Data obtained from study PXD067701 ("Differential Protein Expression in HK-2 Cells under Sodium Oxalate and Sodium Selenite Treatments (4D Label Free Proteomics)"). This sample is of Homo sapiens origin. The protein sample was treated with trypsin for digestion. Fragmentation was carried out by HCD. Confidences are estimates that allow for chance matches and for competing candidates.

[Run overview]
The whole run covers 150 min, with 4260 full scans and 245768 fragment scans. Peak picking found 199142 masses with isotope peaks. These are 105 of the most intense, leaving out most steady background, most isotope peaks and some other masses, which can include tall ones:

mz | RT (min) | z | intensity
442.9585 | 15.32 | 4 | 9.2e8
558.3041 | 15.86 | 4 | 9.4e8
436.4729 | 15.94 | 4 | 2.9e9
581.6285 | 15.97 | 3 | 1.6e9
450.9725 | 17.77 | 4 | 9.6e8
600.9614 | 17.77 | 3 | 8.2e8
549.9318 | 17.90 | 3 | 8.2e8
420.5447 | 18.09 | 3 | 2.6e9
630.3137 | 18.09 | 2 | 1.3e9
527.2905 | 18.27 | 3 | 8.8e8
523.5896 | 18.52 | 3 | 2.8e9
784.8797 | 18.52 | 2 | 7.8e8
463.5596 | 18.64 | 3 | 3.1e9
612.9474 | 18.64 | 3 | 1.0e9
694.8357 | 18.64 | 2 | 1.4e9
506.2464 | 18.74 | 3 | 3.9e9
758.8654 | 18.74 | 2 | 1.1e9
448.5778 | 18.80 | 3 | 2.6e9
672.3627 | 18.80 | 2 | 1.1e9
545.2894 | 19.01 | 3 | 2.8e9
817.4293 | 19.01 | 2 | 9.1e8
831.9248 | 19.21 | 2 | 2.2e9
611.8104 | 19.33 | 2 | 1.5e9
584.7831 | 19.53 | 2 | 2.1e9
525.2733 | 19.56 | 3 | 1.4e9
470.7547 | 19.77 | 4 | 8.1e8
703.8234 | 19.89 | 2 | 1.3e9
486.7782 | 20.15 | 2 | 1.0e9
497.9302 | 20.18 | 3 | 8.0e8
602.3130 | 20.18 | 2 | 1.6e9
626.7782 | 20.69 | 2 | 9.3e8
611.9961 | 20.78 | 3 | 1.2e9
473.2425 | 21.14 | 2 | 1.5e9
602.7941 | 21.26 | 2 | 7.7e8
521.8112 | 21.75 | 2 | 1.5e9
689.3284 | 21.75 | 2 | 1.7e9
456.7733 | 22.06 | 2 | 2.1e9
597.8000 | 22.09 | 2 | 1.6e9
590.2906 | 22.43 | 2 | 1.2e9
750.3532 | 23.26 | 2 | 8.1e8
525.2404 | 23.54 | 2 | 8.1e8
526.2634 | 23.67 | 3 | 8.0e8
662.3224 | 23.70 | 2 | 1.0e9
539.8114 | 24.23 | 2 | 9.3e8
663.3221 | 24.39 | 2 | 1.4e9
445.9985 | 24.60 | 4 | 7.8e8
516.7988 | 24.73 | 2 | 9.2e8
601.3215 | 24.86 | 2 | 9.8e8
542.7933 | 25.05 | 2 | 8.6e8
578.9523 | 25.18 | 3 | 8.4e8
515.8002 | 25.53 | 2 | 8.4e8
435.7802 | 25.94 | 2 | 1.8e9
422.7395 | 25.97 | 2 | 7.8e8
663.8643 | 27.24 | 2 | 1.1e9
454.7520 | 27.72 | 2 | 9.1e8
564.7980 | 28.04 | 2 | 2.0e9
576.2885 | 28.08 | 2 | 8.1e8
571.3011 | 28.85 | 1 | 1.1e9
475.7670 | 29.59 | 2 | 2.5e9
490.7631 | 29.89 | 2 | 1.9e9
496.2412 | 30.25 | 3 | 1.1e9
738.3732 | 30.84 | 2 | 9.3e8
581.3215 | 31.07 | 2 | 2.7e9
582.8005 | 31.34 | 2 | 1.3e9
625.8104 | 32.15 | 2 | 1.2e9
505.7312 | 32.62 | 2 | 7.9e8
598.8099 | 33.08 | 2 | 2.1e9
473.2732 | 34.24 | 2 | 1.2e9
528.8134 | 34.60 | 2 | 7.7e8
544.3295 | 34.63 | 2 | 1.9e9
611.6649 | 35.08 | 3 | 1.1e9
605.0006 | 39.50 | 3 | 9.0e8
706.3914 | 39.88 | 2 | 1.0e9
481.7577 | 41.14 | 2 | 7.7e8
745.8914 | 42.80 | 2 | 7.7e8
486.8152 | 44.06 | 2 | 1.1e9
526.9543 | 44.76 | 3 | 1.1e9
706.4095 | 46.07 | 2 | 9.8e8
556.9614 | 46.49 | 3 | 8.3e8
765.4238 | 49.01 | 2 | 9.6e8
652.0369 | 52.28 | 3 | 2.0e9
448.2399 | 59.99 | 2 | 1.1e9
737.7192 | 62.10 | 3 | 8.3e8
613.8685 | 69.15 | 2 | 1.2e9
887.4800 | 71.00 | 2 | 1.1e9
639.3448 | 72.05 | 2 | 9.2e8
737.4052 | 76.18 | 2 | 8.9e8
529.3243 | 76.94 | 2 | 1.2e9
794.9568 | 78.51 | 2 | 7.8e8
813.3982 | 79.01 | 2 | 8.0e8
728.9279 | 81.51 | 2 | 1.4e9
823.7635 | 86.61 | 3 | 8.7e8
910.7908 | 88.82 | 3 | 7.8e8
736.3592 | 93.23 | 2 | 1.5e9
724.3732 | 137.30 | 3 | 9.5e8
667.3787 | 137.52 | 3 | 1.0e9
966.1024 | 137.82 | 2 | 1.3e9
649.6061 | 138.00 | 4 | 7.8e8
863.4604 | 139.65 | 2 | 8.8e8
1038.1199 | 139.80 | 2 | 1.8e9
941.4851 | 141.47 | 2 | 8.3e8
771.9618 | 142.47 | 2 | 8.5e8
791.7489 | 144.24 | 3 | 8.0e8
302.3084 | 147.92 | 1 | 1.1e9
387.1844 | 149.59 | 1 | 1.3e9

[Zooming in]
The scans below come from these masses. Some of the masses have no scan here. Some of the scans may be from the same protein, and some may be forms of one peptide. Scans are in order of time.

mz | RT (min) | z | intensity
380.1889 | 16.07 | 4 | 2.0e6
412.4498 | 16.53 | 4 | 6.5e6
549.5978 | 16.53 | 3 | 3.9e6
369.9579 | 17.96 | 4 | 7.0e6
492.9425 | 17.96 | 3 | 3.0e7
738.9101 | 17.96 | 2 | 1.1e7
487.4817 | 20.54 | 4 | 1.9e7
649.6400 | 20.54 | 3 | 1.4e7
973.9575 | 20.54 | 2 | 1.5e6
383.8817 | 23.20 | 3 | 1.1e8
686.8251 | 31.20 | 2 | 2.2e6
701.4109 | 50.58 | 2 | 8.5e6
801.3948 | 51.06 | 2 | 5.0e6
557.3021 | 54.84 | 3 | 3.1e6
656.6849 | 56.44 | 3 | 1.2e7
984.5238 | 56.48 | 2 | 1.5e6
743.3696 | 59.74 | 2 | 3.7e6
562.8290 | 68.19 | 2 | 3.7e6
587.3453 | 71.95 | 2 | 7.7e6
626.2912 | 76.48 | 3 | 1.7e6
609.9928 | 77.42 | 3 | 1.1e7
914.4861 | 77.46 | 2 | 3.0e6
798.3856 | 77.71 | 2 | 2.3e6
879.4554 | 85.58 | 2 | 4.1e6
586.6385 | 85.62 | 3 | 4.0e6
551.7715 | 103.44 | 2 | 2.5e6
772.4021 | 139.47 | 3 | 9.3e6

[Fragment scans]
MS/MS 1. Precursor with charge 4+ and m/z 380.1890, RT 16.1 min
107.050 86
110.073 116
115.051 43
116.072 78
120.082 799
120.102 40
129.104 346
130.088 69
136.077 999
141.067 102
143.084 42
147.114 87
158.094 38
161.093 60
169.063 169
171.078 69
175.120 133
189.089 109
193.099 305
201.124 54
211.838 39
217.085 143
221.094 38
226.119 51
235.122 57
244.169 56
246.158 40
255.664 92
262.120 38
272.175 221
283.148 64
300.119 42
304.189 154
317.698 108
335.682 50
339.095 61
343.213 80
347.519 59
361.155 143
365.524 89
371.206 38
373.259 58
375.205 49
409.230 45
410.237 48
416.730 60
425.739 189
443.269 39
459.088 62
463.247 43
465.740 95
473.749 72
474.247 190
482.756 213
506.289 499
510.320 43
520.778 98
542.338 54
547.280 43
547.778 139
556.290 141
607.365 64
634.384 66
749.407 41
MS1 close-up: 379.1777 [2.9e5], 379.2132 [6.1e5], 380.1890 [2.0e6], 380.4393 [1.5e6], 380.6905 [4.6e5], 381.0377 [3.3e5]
Leading candidate: EGGYFNTDKPHPR
Estimated confidence: firm
Protein: Fatty acid CoA ligase Acsl3 (ACSL3, O95573)
Peak labels: y1 175.120, y2 272.175, y3 409.230, y4 506.289, y5 634.384, y5++ 317.698, y6 749.407, y6++ 375.205, y7++ 425.739, y8++ 482.756, y9++ 556.290, y1-NH3 158.094, y7-H2O++ 416.730, y8-H2O++ 473.749, y8-NH3++ 474.247, y9-H2O++ 547.280, y9-NH3++ 547.778, b2-H2O 169.063, GG internal 115.051, TD-CO internal 189.089, GY-CO internal 193.099, TD internal 217.085, GY internal 221.094, PH internal 235.122, FN internal 262.120, Imm-H 110.073, Imm-F 120.082, Imm-Y 136.077

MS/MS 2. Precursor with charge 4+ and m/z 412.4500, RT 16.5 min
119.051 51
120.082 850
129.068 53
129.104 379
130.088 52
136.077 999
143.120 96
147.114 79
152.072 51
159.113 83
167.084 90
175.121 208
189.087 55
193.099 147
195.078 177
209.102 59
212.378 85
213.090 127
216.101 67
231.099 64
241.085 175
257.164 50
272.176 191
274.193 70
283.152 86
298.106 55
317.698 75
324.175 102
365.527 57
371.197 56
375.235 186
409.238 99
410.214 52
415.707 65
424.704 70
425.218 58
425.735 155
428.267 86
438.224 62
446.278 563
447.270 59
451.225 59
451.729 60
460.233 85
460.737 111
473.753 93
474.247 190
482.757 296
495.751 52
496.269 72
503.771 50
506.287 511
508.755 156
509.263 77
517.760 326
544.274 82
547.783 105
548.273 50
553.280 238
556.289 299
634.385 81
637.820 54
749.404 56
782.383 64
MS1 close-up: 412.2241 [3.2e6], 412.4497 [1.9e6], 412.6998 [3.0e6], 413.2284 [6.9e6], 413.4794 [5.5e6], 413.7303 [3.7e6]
Compared with scan 1, this peptide measures about 129.04 Da heavier. Shared peaks include that scan's y3, y4, y5, y5++, y6, y7++, y8++ and y9++.
Leading candidate: EEGGYFNTDKPHPR
Estimated confidence: firm
Protein: Fatty acid CoA ligase Acsl3 (ACSL3, O95573)
Peak labels: y1 175.121, y2 272.176, y3 409.238, y4 506.287, y5 634.385, y5++ 317.698, y6 749.404, y7++ 425.735, y8++ 482.757, y9++ 556.289, y9+++ 371.197, y10++ 637.820, y8-H2O++ 473.753, y8-NH3++ 474.247, y9-NH3++ 547.783, b2-H2O 241.085, b3-H2O 298.106, a2 231.099, NT internal 216.101, Imm-F 120.082, Imm-Y 136.077

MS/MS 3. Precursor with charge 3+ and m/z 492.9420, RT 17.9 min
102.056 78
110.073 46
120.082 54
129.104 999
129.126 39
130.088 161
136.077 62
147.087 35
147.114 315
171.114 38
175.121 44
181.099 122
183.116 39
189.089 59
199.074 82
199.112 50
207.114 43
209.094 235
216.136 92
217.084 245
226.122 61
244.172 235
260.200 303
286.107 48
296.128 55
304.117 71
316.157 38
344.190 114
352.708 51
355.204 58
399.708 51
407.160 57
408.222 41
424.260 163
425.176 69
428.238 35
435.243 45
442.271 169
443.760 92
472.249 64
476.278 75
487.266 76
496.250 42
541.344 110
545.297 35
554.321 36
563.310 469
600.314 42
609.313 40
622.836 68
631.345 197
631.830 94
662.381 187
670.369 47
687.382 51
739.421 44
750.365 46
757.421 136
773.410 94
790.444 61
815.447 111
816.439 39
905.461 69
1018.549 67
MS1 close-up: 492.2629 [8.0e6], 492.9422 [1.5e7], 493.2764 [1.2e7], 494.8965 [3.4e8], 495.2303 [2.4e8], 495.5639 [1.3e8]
Leading candidate: SKDKLDQVSSEIK
Estimated confidence: firm
Protein: Very-long-chain 3-oxoacyl-CoA reductase (HSD17B12, Q53GQ0)
Peak labels: y1 147.114, y2 260.200, y4 476.278, y5 563.310, y6 662.381, y7 790.444, y8 905.461, y9 1018.549, y11++ 631.345, b2 216.136, b6 687.382, b6++ 344.190, b7++ 408.222, b11++ 609.313, y1-H2O 129.104, y1-NH3 130.088, y5-H2O 545.297, y7-NH3 773.410, y11-NH3++ 622.836, b2-NH3 199.112, b7-NH3++ 399.708, b11-H2O++ 600.314, precursor-NH3+++ 487.266, SSE-H2O internal 286.107, SSE internal 304.117, DKLD internal 472.249, Imm-E 102.056

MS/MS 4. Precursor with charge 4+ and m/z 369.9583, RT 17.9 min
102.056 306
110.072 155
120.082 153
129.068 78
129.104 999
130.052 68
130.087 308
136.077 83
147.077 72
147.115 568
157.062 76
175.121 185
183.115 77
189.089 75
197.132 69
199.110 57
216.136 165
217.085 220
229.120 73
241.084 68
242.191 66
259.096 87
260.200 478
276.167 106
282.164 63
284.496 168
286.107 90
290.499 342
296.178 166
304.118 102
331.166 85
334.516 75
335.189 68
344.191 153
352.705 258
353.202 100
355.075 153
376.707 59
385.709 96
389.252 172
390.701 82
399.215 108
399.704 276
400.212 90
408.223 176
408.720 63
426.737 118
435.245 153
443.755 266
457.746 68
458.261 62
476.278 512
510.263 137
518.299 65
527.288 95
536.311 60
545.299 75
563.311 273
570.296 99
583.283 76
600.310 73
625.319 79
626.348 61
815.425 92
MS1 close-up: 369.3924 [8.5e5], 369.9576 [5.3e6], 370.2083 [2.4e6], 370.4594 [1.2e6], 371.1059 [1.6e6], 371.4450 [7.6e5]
The same neutral mass as scan 3, in a different charge state and at about the same time. The peaks in common include that scan's b2, b6++, b7++, y1, y2, y4 and y5.
Leading candidate: SKDKLDQVSSEIK
Estimated confidence: firm
Protein: Very-long-chain 3-oxoacyl-CoA reductase (HSD17B12, Q53GQ0)
Peak labels: y1 147.115, y2 260.200, y4 476.278, y5 563.311, y5++ 282.164, b2 216.136, b3 331.166, b6++ 344.191, b7 815.425, b7++ 408.223, b9+++ 334.516, y1-H2O 129.104, y1-NH3 130.087, y2-H2O 242.191, y4-H2O 458.261, y5-H2O 545.299, b2-NH3 199.110, b6-H2O++ 335.189, b7-H2O++ 399.215, b7-NH3++ 399.704, b11-H2O++ 600.310, SSE-H2O internal 286.107, SSE internal 304.118, Imm-E 102.056

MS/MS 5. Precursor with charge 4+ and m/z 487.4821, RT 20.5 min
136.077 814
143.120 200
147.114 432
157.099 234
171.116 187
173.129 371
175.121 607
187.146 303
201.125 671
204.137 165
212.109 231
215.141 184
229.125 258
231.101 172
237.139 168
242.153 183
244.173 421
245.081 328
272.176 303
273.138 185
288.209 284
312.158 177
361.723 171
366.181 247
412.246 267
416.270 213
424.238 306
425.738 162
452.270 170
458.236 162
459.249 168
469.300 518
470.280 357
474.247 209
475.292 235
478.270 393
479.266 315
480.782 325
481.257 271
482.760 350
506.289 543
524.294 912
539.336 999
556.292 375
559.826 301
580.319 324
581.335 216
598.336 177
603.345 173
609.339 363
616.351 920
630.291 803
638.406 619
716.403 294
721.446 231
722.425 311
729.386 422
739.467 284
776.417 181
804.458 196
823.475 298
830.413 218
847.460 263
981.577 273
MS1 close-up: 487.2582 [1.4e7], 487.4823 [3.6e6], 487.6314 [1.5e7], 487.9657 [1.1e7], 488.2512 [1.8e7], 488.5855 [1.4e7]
Relative to scan 2, the neutral mass is about 300.13 Da heavier. The peaks in common include that scan's y1, y2, y4, y7++, y8++ and y9++.
Leading candidate: NWEEGGYFNTDKPHPR
Estimated confidence: good
Protein: Fatty acid CoA ligase Acsl3 (ACSL3, O95573)
Peak labels: y1 175.121, y2 272.176, y4 506.289, y7++ 425.738, y8++ 482.760, y9++ 556.292, y8-NH3++ 474.247, a2 273.138, Imm-Y 136.077
Probably mixed in: IRPTAVTLEHVPK, 3+, precursor 487.63. Ions: y1 147.114, b5 539.336, b6 638.406, y6 722.425, y7 823.475

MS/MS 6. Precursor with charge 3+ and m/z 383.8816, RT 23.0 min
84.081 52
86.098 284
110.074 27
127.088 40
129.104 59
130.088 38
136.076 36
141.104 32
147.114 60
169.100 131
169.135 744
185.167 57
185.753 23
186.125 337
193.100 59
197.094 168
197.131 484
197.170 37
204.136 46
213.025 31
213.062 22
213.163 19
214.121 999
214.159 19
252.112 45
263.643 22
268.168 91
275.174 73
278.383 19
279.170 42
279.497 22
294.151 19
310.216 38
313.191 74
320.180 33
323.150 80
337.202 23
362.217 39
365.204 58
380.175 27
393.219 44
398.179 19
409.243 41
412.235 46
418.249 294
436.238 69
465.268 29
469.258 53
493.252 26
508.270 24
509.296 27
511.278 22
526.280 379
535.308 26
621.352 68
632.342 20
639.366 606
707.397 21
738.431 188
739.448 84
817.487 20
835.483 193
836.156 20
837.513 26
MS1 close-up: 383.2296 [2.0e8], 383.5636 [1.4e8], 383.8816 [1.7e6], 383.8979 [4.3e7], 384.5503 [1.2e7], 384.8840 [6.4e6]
Leading candidate: QWPVQVQHK
Estimated confidence: tentative
Other possibilities: QWVPQVQHK [speculative]
Peak labels for the leading candidate: y1 147.114, y3 412.235, y5 639.366, y5++ 320.180, y6 738.431, y7 835.483, y7++ 418.249, y8++ 511.278, y1-H2O 129.104, y1-NH3 130.088, b4-H2O 493.252, Imm-K-NH3 84.081, Imm-H 110.074
Probably mixed in: VNVPVIGGHAGK, 3+, precursor 383.23. Ions: y2 204.136, b2 214.121, y3 275.174, b3 313.191, y5 469.258, y6 526.280

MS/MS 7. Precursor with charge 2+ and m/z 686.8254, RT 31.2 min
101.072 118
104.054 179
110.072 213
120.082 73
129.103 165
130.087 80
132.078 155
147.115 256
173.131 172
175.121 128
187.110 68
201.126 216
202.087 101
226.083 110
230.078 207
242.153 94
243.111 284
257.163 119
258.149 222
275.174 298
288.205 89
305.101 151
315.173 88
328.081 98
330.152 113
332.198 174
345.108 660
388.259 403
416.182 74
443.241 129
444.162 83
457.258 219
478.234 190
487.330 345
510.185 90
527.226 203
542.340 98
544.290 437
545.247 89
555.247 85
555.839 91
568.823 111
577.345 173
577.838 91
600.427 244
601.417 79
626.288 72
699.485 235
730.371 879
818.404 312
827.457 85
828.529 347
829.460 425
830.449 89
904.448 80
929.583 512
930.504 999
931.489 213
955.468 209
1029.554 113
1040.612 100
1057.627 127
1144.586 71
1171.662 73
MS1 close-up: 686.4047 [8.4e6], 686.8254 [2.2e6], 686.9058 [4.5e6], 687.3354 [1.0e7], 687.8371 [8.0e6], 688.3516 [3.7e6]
Leading candidate: (+42.01)-MMIHGFQSSHR
Estimated confidence: good
Protein: TIP41-like protein (TIPRL, O75663)
Peak labels: y1 175.121, y7 818.404, y8 955.468, y8++ 478.234, b2 305.101, b4 555.247, Imm-Q 101.072, Imm-M 104.054, Imm-H 110.072, Imm-F 120.082

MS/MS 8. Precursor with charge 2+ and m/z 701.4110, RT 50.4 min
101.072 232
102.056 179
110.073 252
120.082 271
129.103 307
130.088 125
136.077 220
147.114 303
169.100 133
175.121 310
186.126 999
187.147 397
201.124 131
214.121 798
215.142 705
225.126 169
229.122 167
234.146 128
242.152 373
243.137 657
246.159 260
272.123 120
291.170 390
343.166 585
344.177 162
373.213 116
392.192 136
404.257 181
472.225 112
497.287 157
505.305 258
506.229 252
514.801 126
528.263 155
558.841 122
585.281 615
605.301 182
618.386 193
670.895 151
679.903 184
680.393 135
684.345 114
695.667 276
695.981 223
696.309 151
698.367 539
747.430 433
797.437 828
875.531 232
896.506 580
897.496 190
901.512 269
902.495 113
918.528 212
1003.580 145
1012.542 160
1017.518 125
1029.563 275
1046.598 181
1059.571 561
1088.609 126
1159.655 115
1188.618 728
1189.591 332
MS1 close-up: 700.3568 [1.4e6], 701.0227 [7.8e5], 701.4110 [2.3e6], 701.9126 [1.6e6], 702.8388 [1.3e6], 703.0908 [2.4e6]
Leading candidate: ELIQK(+43.01)ELTIGSK
Estimated confidence: good
Protein: Protein S100-A6 (S100A6, P06703)
Peak labels: y1 147.114, y2 234.146, y3 291.170, y4 404.257, y5 505.305, y6 618.386, y7 747.430, y8 918.528, y9 1046.598, y10 1159.655, b2 243.137, b7 897.496, y1-H2O 129.103, y1-NH3 130.088, y8-NH3 901.512, y9-NH3 1029.563, y9-H2O++ 514.801, b2-H2O 225.126, a1 102.056, a2 215.142, Imm-Q 101.072

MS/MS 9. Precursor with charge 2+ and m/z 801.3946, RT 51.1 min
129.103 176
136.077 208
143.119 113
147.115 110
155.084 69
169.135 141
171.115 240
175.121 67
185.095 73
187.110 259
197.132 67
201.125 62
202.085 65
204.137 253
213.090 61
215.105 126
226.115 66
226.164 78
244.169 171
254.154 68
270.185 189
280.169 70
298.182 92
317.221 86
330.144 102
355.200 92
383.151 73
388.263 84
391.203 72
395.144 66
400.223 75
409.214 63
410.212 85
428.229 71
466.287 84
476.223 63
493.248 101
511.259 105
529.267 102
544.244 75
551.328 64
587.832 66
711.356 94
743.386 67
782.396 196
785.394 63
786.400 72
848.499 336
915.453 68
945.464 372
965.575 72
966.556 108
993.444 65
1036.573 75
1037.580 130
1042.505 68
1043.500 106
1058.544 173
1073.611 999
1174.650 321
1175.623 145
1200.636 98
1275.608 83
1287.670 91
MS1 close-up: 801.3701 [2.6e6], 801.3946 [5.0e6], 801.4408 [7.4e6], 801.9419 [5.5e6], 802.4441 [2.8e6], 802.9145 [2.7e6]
Leading candidate: DVSNQLYAC(+57.02)YAIGK
Estimated confidence: firm
Protein: V-type proton ATPase subunit B, brain isoform (ATP6V1B2, P21281) (or a close relative)
Peak labels: y1 147.115, y2 204.137, y3 317.221, y4 388.263, y5 551.328, y6 711.356, y7 782.396, y8 945.464, y9 1058.544, b2 215.105, b5 544.244, y1-H2O 129.103, a2 187.110, SNQ internal 330.144, YAC(+57.02) internal 395.144, Imm-Y 136.077

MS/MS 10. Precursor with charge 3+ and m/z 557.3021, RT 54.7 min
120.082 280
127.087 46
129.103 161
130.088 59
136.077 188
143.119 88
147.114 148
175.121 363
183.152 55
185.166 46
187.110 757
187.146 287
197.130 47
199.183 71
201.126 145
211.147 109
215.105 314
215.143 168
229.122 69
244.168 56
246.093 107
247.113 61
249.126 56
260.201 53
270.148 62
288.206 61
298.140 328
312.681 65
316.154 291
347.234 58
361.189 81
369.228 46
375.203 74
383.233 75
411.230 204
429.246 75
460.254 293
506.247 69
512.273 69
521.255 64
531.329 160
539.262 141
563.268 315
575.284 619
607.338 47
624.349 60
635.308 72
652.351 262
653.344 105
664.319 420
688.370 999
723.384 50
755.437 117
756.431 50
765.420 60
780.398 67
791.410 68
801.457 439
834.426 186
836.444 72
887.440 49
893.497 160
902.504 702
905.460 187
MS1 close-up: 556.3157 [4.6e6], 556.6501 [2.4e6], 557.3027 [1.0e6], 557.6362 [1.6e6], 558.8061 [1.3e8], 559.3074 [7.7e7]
Leading candidate: ISHSNIIAGITGMAER
Estimated confidence: firm
Protein: Fatty acid CoA ligase Acsl3 (ACSL3, O95573)
Peak labels: y1 175.121, y3 375.203, y4 506.247, y5 563.268, y6 664.319, y8 834.426, y9 905.460, b2 201.126, b5 539.262, b6 652.351, b9 893.497, y9-H2O 887.440, b5-H2O 521.255

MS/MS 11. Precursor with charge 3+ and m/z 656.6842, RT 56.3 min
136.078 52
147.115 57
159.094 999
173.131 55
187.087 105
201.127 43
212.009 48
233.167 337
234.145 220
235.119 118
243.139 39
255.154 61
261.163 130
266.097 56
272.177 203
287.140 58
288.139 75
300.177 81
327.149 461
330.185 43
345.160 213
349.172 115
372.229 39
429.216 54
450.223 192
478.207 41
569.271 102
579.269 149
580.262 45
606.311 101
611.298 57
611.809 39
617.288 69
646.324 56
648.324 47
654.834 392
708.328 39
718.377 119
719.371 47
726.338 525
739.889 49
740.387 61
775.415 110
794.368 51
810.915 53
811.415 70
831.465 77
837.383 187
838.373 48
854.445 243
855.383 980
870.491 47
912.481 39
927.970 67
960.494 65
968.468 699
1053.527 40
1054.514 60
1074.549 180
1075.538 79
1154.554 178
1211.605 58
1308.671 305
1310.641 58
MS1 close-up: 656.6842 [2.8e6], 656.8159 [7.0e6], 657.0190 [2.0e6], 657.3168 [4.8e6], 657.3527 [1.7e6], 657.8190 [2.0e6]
Leading candidate: IFSAAGLPHNEIAAQIC(+57.02)R
Estimated confidence: firm
Protein: V-type proton ATPase subunit B, brain isoform (ATP6V1B2, P21281) (or a close relative)
Peak labels: y6 718.377, y7 831.465, y8 960.494, y9 1074.549, y10 1211.605, y10++ 606.311, y11 1308.671, y11++ 654.834, y13++ 739.889, y14++ 775.415, y15++ 810.915, y16++ 854.445, y17++ 927.970, b2 261.163, y11-NH3++ 646.324, b3-H2O 330.185, a2 233.167, SAAG internal 287.140, PHNE internal 478.207, y13++ 13C 740.387, y15++ 13C 811.415

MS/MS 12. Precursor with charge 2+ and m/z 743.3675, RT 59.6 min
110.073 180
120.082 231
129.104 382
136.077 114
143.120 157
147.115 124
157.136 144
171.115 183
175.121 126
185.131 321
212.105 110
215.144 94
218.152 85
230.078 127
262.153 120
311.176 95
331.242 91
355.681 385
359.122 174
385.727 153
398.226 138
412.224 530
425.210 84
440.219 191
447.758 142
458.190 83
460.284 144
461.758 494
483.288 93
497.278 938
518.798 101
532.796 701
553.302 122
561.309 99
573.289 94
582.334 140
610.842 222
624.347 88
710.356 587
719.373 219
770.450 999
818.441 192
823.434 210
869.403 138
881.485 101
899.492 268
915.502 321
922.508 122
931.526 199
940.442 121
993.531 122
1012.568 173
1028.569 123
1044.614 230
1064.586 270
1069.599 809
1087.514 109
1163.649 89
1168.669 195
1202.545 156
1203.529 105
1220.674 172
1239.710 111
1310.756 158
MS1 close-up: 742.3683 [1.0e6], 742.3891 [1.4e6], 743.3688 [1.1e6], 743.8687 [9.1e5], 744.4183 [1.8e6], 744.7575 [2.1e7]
Leading candidate: IAVDFASEDIYDK
Estimated confidence: good
Protein: Very-long-chain 3-oxoacyl-CoA reductase (HSD17B12, Q53GQ0)
Peak labels: y1 147.115, y3 425.210, y7 869.403, y8 940.442, y9 1087.514, y10 1202.545, b2 185.131, y1-H2O 129.104, a2 157.136, Imm-F 120.082, Imm-Y 136.077

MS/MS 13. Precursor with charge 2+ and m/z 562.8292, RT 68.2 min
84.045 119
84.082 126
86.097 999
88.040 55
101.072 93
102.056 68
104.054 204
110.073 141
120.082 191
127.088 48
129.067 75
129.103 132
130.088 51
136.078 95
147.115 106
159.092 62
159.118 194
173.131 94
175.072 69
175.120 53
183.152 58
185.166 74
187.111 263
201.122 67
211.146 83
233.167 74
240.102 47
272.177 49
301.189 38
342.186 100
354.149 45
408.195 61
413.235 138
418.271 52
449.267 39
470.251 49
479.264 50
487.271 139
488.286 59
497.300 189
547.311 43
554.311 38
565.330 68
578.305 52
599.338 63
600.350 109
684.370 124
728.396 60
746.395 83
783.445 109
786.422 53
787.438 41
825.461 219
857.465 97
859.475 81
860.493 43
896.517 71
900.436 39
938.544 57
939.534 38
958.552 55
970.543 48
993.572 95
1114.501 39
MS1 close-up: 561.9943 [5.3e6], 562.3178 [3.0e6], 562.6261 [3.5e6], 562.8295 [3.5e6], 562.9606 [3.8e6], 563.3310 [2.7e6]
Leading candidate: SVLPYFVATK
Estimated confidence: firm
Protein: Very-long-chain 3-oxoacyl-CoA reductase (HSD17B12, Q53GQ0)
Peak labels: y1 147.115, y4 418.271, y6 728.396, y7 825.461, y7++ 413.235, y8 938.544, b2 187.111, y1-H2O 129.103, y1-NH3 130.088, y3-H2O 301.189, b8-H2O 859.475, a2 159.118, precursor-NH3++ 554.311, PYF internal 408.195, PYFVA internal 578.305, Imm-K-NH3 84.082, Imm-L/I 86.097, Imm-F 120.082, Imm-Y 136.078

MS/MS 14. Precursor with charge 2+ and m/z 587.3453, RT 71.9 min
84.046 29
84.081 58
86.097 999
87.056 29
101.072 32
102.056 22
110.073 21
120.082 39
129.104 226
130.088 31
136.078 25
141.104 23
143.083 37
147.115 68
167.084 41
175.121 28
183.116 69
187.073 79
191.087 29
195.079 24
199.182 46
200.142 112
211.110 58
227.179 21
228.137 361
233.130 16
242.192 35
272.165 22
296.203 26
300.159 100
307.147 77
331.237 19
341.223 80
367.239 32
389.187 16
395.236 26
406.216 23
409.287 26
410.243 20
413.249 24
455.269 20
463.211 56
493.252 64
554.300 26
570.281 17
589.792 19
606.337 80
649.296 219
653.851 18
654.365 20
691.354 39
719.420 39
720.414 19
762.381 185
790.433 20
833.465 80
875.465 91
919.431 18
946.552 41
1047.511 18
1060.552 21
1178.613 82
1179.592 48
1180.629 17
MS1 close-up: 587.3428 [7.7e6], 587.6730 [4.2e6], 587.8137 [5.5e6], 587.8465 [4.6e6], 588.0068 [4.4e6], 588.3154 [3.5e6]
Leading candidate: ININILSVC(+57.02)K
Estimated confidence: firm
Protein: Very-long-chain 3-oxoacyl-CoA reductase (HSD17B12, Q53GQ0)
Peak labels: y1 147.115, y2 307.147, y3 406.216, y4 493.252, y5 606.337, y6 719.420, y7 833.465, y8 946.552, b2 228.137, b3 341.223, b4 455.269, y1-H2O 129.104, y1-NH3 130.088, y3-NH3 389.187, b2-NH3 211.110, a2 200.142, IL-CO internal 199.182, IL internal 227.179, Imm-K-NH3 84.081, Imm-L/I 86.097, Imm-N 87.056

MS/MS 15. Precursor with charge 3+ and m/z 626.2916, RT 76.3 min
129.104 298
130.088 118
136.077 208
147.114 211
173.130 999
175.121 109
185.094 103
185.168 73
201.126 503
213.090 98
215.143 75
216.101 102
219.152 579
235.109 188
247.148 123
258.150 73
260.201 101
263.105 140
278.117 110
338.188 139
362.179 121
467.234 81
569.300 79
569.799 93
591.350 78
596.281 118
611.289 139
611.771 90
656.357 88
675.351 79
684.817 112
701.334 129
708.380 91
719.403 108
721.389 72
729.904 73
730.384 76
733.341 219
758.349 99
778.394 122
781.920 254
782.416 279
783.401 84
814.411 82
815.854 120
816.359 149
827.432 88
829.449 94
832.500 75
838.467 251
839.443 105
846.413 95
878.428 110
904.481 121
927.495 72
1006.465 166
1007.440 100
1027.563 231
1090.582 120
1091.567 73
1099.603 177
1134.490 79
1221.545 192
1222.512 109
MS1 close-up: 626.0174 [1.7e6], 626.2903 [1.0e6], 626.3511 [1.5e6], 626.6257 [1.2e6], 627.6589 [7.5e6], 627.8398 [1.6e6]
Leading candidate: FVDFFSQC(+57.02)LHEEYR
Estimated confidence: firm
Protein: Very-long-chain 3-oxoacyl-CoA reductase (HSD17B12, Q53GQ0)
Peak labels: y1 175.121, y2 338.188, y3 467.234, y4 596.281, y5 733.341, y6 846.413, y7 1006.465, y8 1134.490, y9 1221.545, y9++ 611.289, y10++ 684.817, y11++ 758.349, y12++ 815.854, b2 247.148, b3 362.179, a2 219.152, Imm-Y 136.077, y12++ 13C 816.359

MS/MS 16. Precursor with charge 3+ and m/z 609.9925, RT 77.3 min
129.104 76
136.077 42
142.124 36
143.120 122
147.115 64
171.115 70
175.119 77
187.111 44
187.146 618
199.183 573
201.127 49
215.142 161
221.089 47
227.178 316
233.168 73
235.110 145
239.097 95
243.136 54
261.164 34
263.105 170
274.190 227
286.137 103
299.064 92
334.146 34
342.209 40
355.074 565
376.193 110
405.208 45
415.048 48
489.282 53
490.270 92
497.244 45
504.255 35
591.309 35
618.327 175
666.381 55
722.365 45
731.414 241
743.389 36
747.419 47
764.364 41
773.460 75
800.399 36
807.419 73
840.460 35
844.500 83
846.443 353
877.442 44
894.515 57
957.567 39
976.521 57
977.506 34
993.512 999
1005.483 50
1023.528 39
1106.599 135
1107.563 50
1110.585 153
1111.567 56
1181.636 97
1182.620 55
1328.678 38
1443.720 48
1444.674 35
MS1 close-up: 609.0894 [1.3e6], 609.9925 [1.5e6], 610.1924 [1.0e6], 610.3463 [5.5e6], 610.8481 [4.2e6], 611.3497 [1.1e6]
Leading candidate: TIAVDFASEDIYDKIK
Estimated confidence: firm
Protein: Very-long-chain 3-oxoacyl-CoA reductase (HSD17B12, Q53GQ0)
Peak labels: y1 147.115, y5 666.381, y7 894.515, y9 1110.585, y10 1181.636, y10++ 591.309, y11 1328.678, y12 1443.720, y12++ 722.365, y14++ 807.419, b2 215.142, y1-H2O 129.104, a2 187.146, Imm-Y 136.077

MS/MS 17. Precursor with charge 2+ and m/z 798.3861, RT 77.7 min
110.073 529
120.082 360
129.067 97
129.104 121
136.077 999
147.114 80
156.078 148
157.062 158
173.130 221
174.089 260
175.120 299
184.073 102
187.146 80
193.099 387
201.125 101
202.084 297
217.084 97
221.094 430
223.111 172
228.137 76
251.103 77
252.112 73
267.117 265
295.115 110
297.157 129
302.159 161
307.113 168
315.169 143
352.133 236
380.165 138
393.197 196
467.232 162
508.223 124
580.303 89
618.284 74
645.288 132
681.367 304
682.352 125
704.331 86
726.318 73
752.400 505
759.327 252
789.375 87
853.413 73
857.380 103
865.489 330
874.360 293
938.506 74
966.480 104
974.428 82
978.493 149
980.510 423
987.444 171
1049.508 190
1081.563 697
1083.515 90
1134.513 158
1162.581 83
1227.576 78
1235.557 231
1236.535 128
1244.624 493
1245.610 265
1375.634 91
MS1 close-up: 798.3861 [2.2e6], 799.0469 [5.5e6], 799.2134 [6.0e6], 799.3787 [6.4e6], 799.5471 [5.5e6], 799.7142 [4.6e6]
Leading candidate: GYMYTDLATIYER
Estimated confidence: firm
Protein: V-type proton ATPase subunit B, brain isoform (ATP6V1B2, P21281) (or a close relative)
Peak labels: y1 175.120, y3 467.232, y4 580.303, y5 681.367, y6 752.400, y7 865.489, y8 980.510, y9 1081.563, y10 1244.624, y11 1375.634, b2 221.094, b3 352.133, y10-NH3 1227.576, a2 193.099, precursor-H2O++ 789.375, TD internal 217.084, YM-CO internal 267.117, YM internal 295.115, Imm-Y 136.077

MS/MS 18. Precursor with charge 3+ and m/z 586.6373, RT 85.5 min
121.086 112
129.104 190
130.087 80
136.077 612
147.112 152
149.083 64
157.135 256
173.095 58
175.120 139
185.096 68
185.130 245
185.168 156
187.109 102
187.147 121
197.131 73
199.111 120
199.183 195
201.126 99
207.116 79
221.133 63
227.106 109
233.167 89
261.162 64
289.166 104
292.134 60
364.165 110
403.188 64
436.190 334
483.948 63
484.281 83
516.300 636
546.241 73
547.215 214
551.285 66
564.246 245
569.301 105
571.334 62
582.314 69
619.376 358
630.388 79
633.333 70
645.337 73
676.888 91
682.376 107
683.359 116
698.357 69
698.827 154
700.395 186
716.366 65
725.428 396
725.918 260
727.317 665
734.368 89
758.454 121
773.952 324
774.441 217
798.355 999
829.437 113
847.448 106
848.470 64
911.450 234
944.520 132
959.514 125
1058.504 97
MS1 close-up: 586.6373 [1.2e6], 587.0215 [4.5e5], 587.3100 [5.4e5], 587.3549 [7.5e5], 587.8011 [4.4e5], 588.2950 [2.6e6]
Leading candidate: LALTTAEFLAYQC(+57.02)EK
Estimated confidence: firm
Protein: V-type proton ATPase subunit B, brain isoform (ATP6V1B2, P21281) (or a close relative)
Peak labels: y1 147.112, y3 436.190, y4 564.246, y5 727.317, y5++ 364.165, y6 798.355, y7 911.450, y8 1058.504, b2 185.130, b7 700.395, b8 847.448, y1-H2O 129.104, y1-NH3 130.087, y4-H2O 546.241, y4-NH3 547.215, b7-H2O 682.376, b8-H2O 829.437, a2 157.135, TA internal 173.095, FL-CO internal 233.167, FL internal 261.162, YQ internal 292.134, TTAE internal 403.188, Imm-Y 136.077

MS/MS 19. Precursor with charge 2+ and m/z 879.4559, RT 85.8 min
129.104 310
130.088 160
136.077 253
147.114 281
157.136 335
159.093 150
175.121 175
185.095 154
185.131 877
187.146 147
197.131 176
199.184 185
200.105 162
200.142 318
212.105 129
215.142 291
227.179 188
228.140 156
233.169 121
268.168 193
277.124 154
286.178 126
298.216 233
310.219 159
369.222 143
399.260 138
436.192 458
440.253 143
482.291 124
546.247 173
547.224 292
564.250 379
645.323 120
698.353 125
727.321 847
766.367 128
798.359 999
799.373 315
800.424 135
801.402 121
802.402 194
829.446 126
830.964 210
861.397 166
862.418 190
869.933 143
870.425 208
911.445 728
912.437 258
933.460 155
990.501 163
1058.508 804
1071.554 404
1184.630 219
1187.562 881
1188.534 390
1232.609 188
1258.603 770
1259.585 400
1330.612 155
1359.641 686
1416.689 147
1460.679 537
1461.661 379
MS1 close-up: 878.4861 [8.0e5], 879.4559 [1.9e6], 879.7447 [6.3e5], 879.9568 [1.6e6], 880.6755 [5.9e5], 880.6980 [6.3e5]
The same neutral mass as scan 18, at another charge and at about the same time. The peaks in common include that scan's b2, y1, y3, y4, y5, y6, y7 and y8.
Leading candidate: LALTTAEFLAYQC(+57.02)EK
Estimated confidence: firm
Protein: V-type proton ATPase subunit B, brain isoform (ATP6V1B2, P21281) (or a close relative)
Peak labels: y1 147.114, y3 436.192, y4 564.250, y5 727.321, y6 798.359, y7 911.445, y8 1058.508, y9 1187.562, y10 1258.603, y11 1359.641, y12 1460.679, b2 185.131, b3 298.216, b4 399.260, y1-H2O 129.104, y1-NH3 130.088, y4-H2O 546.247, y4-NH3 547.224, b8-H2O 829.446, a2 157.136, LT-CO internal 187.146, LT-H2O internal 197.131, LT internal 215.142, ALT-H2O internal 268.168, EF internal 277.124, ALT internal 286.178, Imm-Y 136.077

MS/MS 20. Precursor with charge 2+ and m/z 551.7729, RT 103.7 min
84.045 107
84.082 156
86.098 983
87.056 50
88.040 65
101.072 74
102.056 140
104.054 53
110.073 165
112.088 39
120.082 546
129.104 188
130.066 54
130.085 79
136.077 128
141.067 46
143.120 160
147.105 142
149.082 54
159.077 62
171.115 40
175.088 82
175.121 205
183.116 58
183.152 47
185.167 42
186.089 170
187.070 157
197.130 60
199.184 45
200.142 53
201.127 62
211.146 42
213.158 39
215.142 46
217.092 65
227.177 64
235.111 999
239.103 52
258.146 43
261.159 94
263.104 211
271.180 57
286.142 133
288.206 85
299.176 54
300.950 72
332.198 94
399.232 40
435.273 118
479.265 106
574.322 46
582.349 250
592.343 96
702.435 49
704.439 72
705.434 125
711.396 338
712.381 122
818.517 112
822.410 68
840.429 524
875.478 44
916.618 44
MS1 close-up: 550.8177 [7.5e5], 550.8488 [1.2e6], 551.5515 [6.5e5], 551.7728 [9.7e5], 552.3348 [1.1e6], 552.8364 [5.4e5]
Leading candidate: DFEEFFLR
Estimated confidence: firm
Protein: Ubiquinol-cytochrome c reductase complex assembly factor 1 (UQCC1, Q9NVA1)
Peak labels: y1 175.121, y2 288.206, y3 435.273, y4 582.349, y5 711.396, y6 840.429, b2 263.104, y2-NH3 271.180, y6-H2O 822.410, a1 88.040, a2 235.111, Imm-E-H2O 84.045, Imm-L/I 86.098, Imm-E 102.056, Imm-R-NH3 112.088, Imm-F 120.082

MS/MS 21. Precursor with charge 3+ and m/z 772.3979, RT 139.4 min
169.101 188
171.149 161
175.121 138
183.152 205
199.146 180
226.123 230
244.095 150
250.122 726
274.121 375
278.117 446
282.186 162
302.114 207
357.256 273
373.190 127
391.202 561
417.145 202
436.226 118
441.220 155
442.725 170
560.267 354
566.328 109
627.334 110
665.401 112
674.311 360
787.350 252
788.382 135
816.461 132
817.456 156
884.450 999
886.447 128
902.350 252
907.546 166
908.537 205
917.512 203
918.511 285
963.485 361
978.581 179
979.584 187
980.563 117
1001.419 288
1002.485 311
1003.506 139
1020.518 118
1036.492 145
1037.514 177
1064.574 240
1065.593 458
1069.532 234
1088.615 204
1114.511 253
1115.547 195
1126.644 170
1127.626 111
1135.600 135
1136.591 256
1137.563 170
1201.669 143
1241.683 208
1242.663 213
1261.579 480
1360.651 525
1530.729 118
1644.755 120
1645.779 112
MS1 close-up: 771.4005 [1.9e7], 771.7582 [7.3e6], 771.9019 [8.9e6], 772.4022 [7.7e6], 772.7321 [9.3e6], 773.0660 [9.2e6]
Leading candidate: VVLAEDFLDIMGQPINPQC(+57.02)R
Estimated confidence: good
Protein: V-type proton ATPase subunit B, brain isoform (ATP6V1B2, P21281)
Peak labels: y1 175.121, y4 560.267, y5 674.311, y7 884.450, y7++ 442.725, y9 1069.532, y17++ 1002.485, b2 199.146, a2 171.149

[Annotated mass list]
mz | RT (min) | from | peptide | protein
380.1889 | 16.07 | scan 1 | EGGYFNTDKPHPR | ACSL3
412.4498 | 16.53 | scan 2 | EEGGYFNTDKPHPR | ACSL3
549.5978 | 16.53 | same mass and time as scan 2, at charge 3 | EEGGYFNTDKPHPR | ACSL3
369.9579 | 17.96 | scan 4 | SKDKLDQVSSEIK | HSD17B12
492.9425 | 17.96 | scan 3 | SKDKLDQVSSEIK | HSD17B12
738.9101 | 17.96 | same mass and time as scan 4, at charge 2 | SKDKLDQVSSEIK | HSD17B12
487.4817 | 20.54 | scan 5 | NWEEGGYFNTDKPHPR | ACSL3
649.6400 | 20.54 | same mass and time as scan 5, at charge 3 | NWEEGGYFNTDKPHPR | ACSL3
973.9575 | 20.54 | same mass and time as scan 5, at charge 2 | NWEEGGYFNTDKPHPR | ACSL3
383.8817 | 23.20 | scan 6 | QWPVQVQHK (only a guess) | -
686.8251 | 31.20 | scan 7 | (+42.01)-MMIHGFQSSHR | TIPRL
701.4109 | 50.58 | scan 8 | ELIQK(+43.01)ELTIGSK | S100A6
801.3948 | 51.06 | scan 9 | DVSNQLYAC(+57.02)YAIGK | ATP6V1B2 (or a close relative)
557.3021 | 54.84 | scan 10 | ISHSNIIAGITGMAER | ACSL3
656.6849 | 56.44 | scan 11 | IFSAAGLPHNEIAAQIC(+57.02)R | ATP6V1B2 (or a close relative)
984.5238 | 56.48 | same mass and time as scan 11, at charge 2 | IFSAAGLPHNEIAAQIC(+57.02)R | ATP6V1B2 (or a close relative)
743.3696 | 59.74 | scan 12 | IAVDFASEDIYDK | HSD17B12
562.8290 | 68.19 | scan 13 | SVLPYFVATK | HSD17B12
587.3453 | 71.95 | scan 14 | ININILSVC(+57.02)K | HSD17B12
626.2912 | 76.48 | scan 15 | FVDFFSQC(+57.02)LHEEYR | HSD17B12
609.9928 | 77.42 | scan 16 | TIAVDFASEDIYDKIK | HSD17B12
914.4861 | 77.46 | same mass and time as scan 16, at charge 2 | TIAVDFASEDIYDKIK | HSD17B12
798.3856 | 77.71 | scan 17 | GYMYTDLATIYER | ATP6V1B2 (or a close relative)
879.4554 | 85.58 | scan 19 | LALTTAEFLAYQC(+57.02)EK | ATP6V1B2 (or a close relative)
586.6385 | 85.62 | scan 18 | LALTTAEFLAYQC(+57.02)EK | ATP6V1B2 (or a close relative)
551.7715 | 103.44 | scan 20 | DFEEFFLR | UQCC1
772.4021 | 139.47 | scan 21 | VVLAEDFLDIMGQPINPQC(+57.02)R | ATP6V1B2

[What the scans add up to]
- Scans 1, 2, 5 and 10: 4 peptides of Fatty acid CoA ligase Acsl3 (ACSL3, O95573). These scans cover residues 299-314 and 510-525 of its 720 residues.
- Scans 3, 4, 12, 13, 14, 15 and 16: 6 peptides of Very-long-chain 3-oxoacyl-CoA reductase (HSD17B12, Q53GQ0). These scans cover residues 83-95, 104-119, 158-167, 208-221 and 229-238 of its 312 residues.
- Scans 9, 11, 17, 18, 19 and 21: 5 peptides of V-type proton ATPase subunit B, brain isoform (ATP6V1B2, P21281). These scans cover residues 144-163, 191-208, 277-291, 325-337 and 417-430 of its 511 residues. 4 of the peptides could also come from a close relative.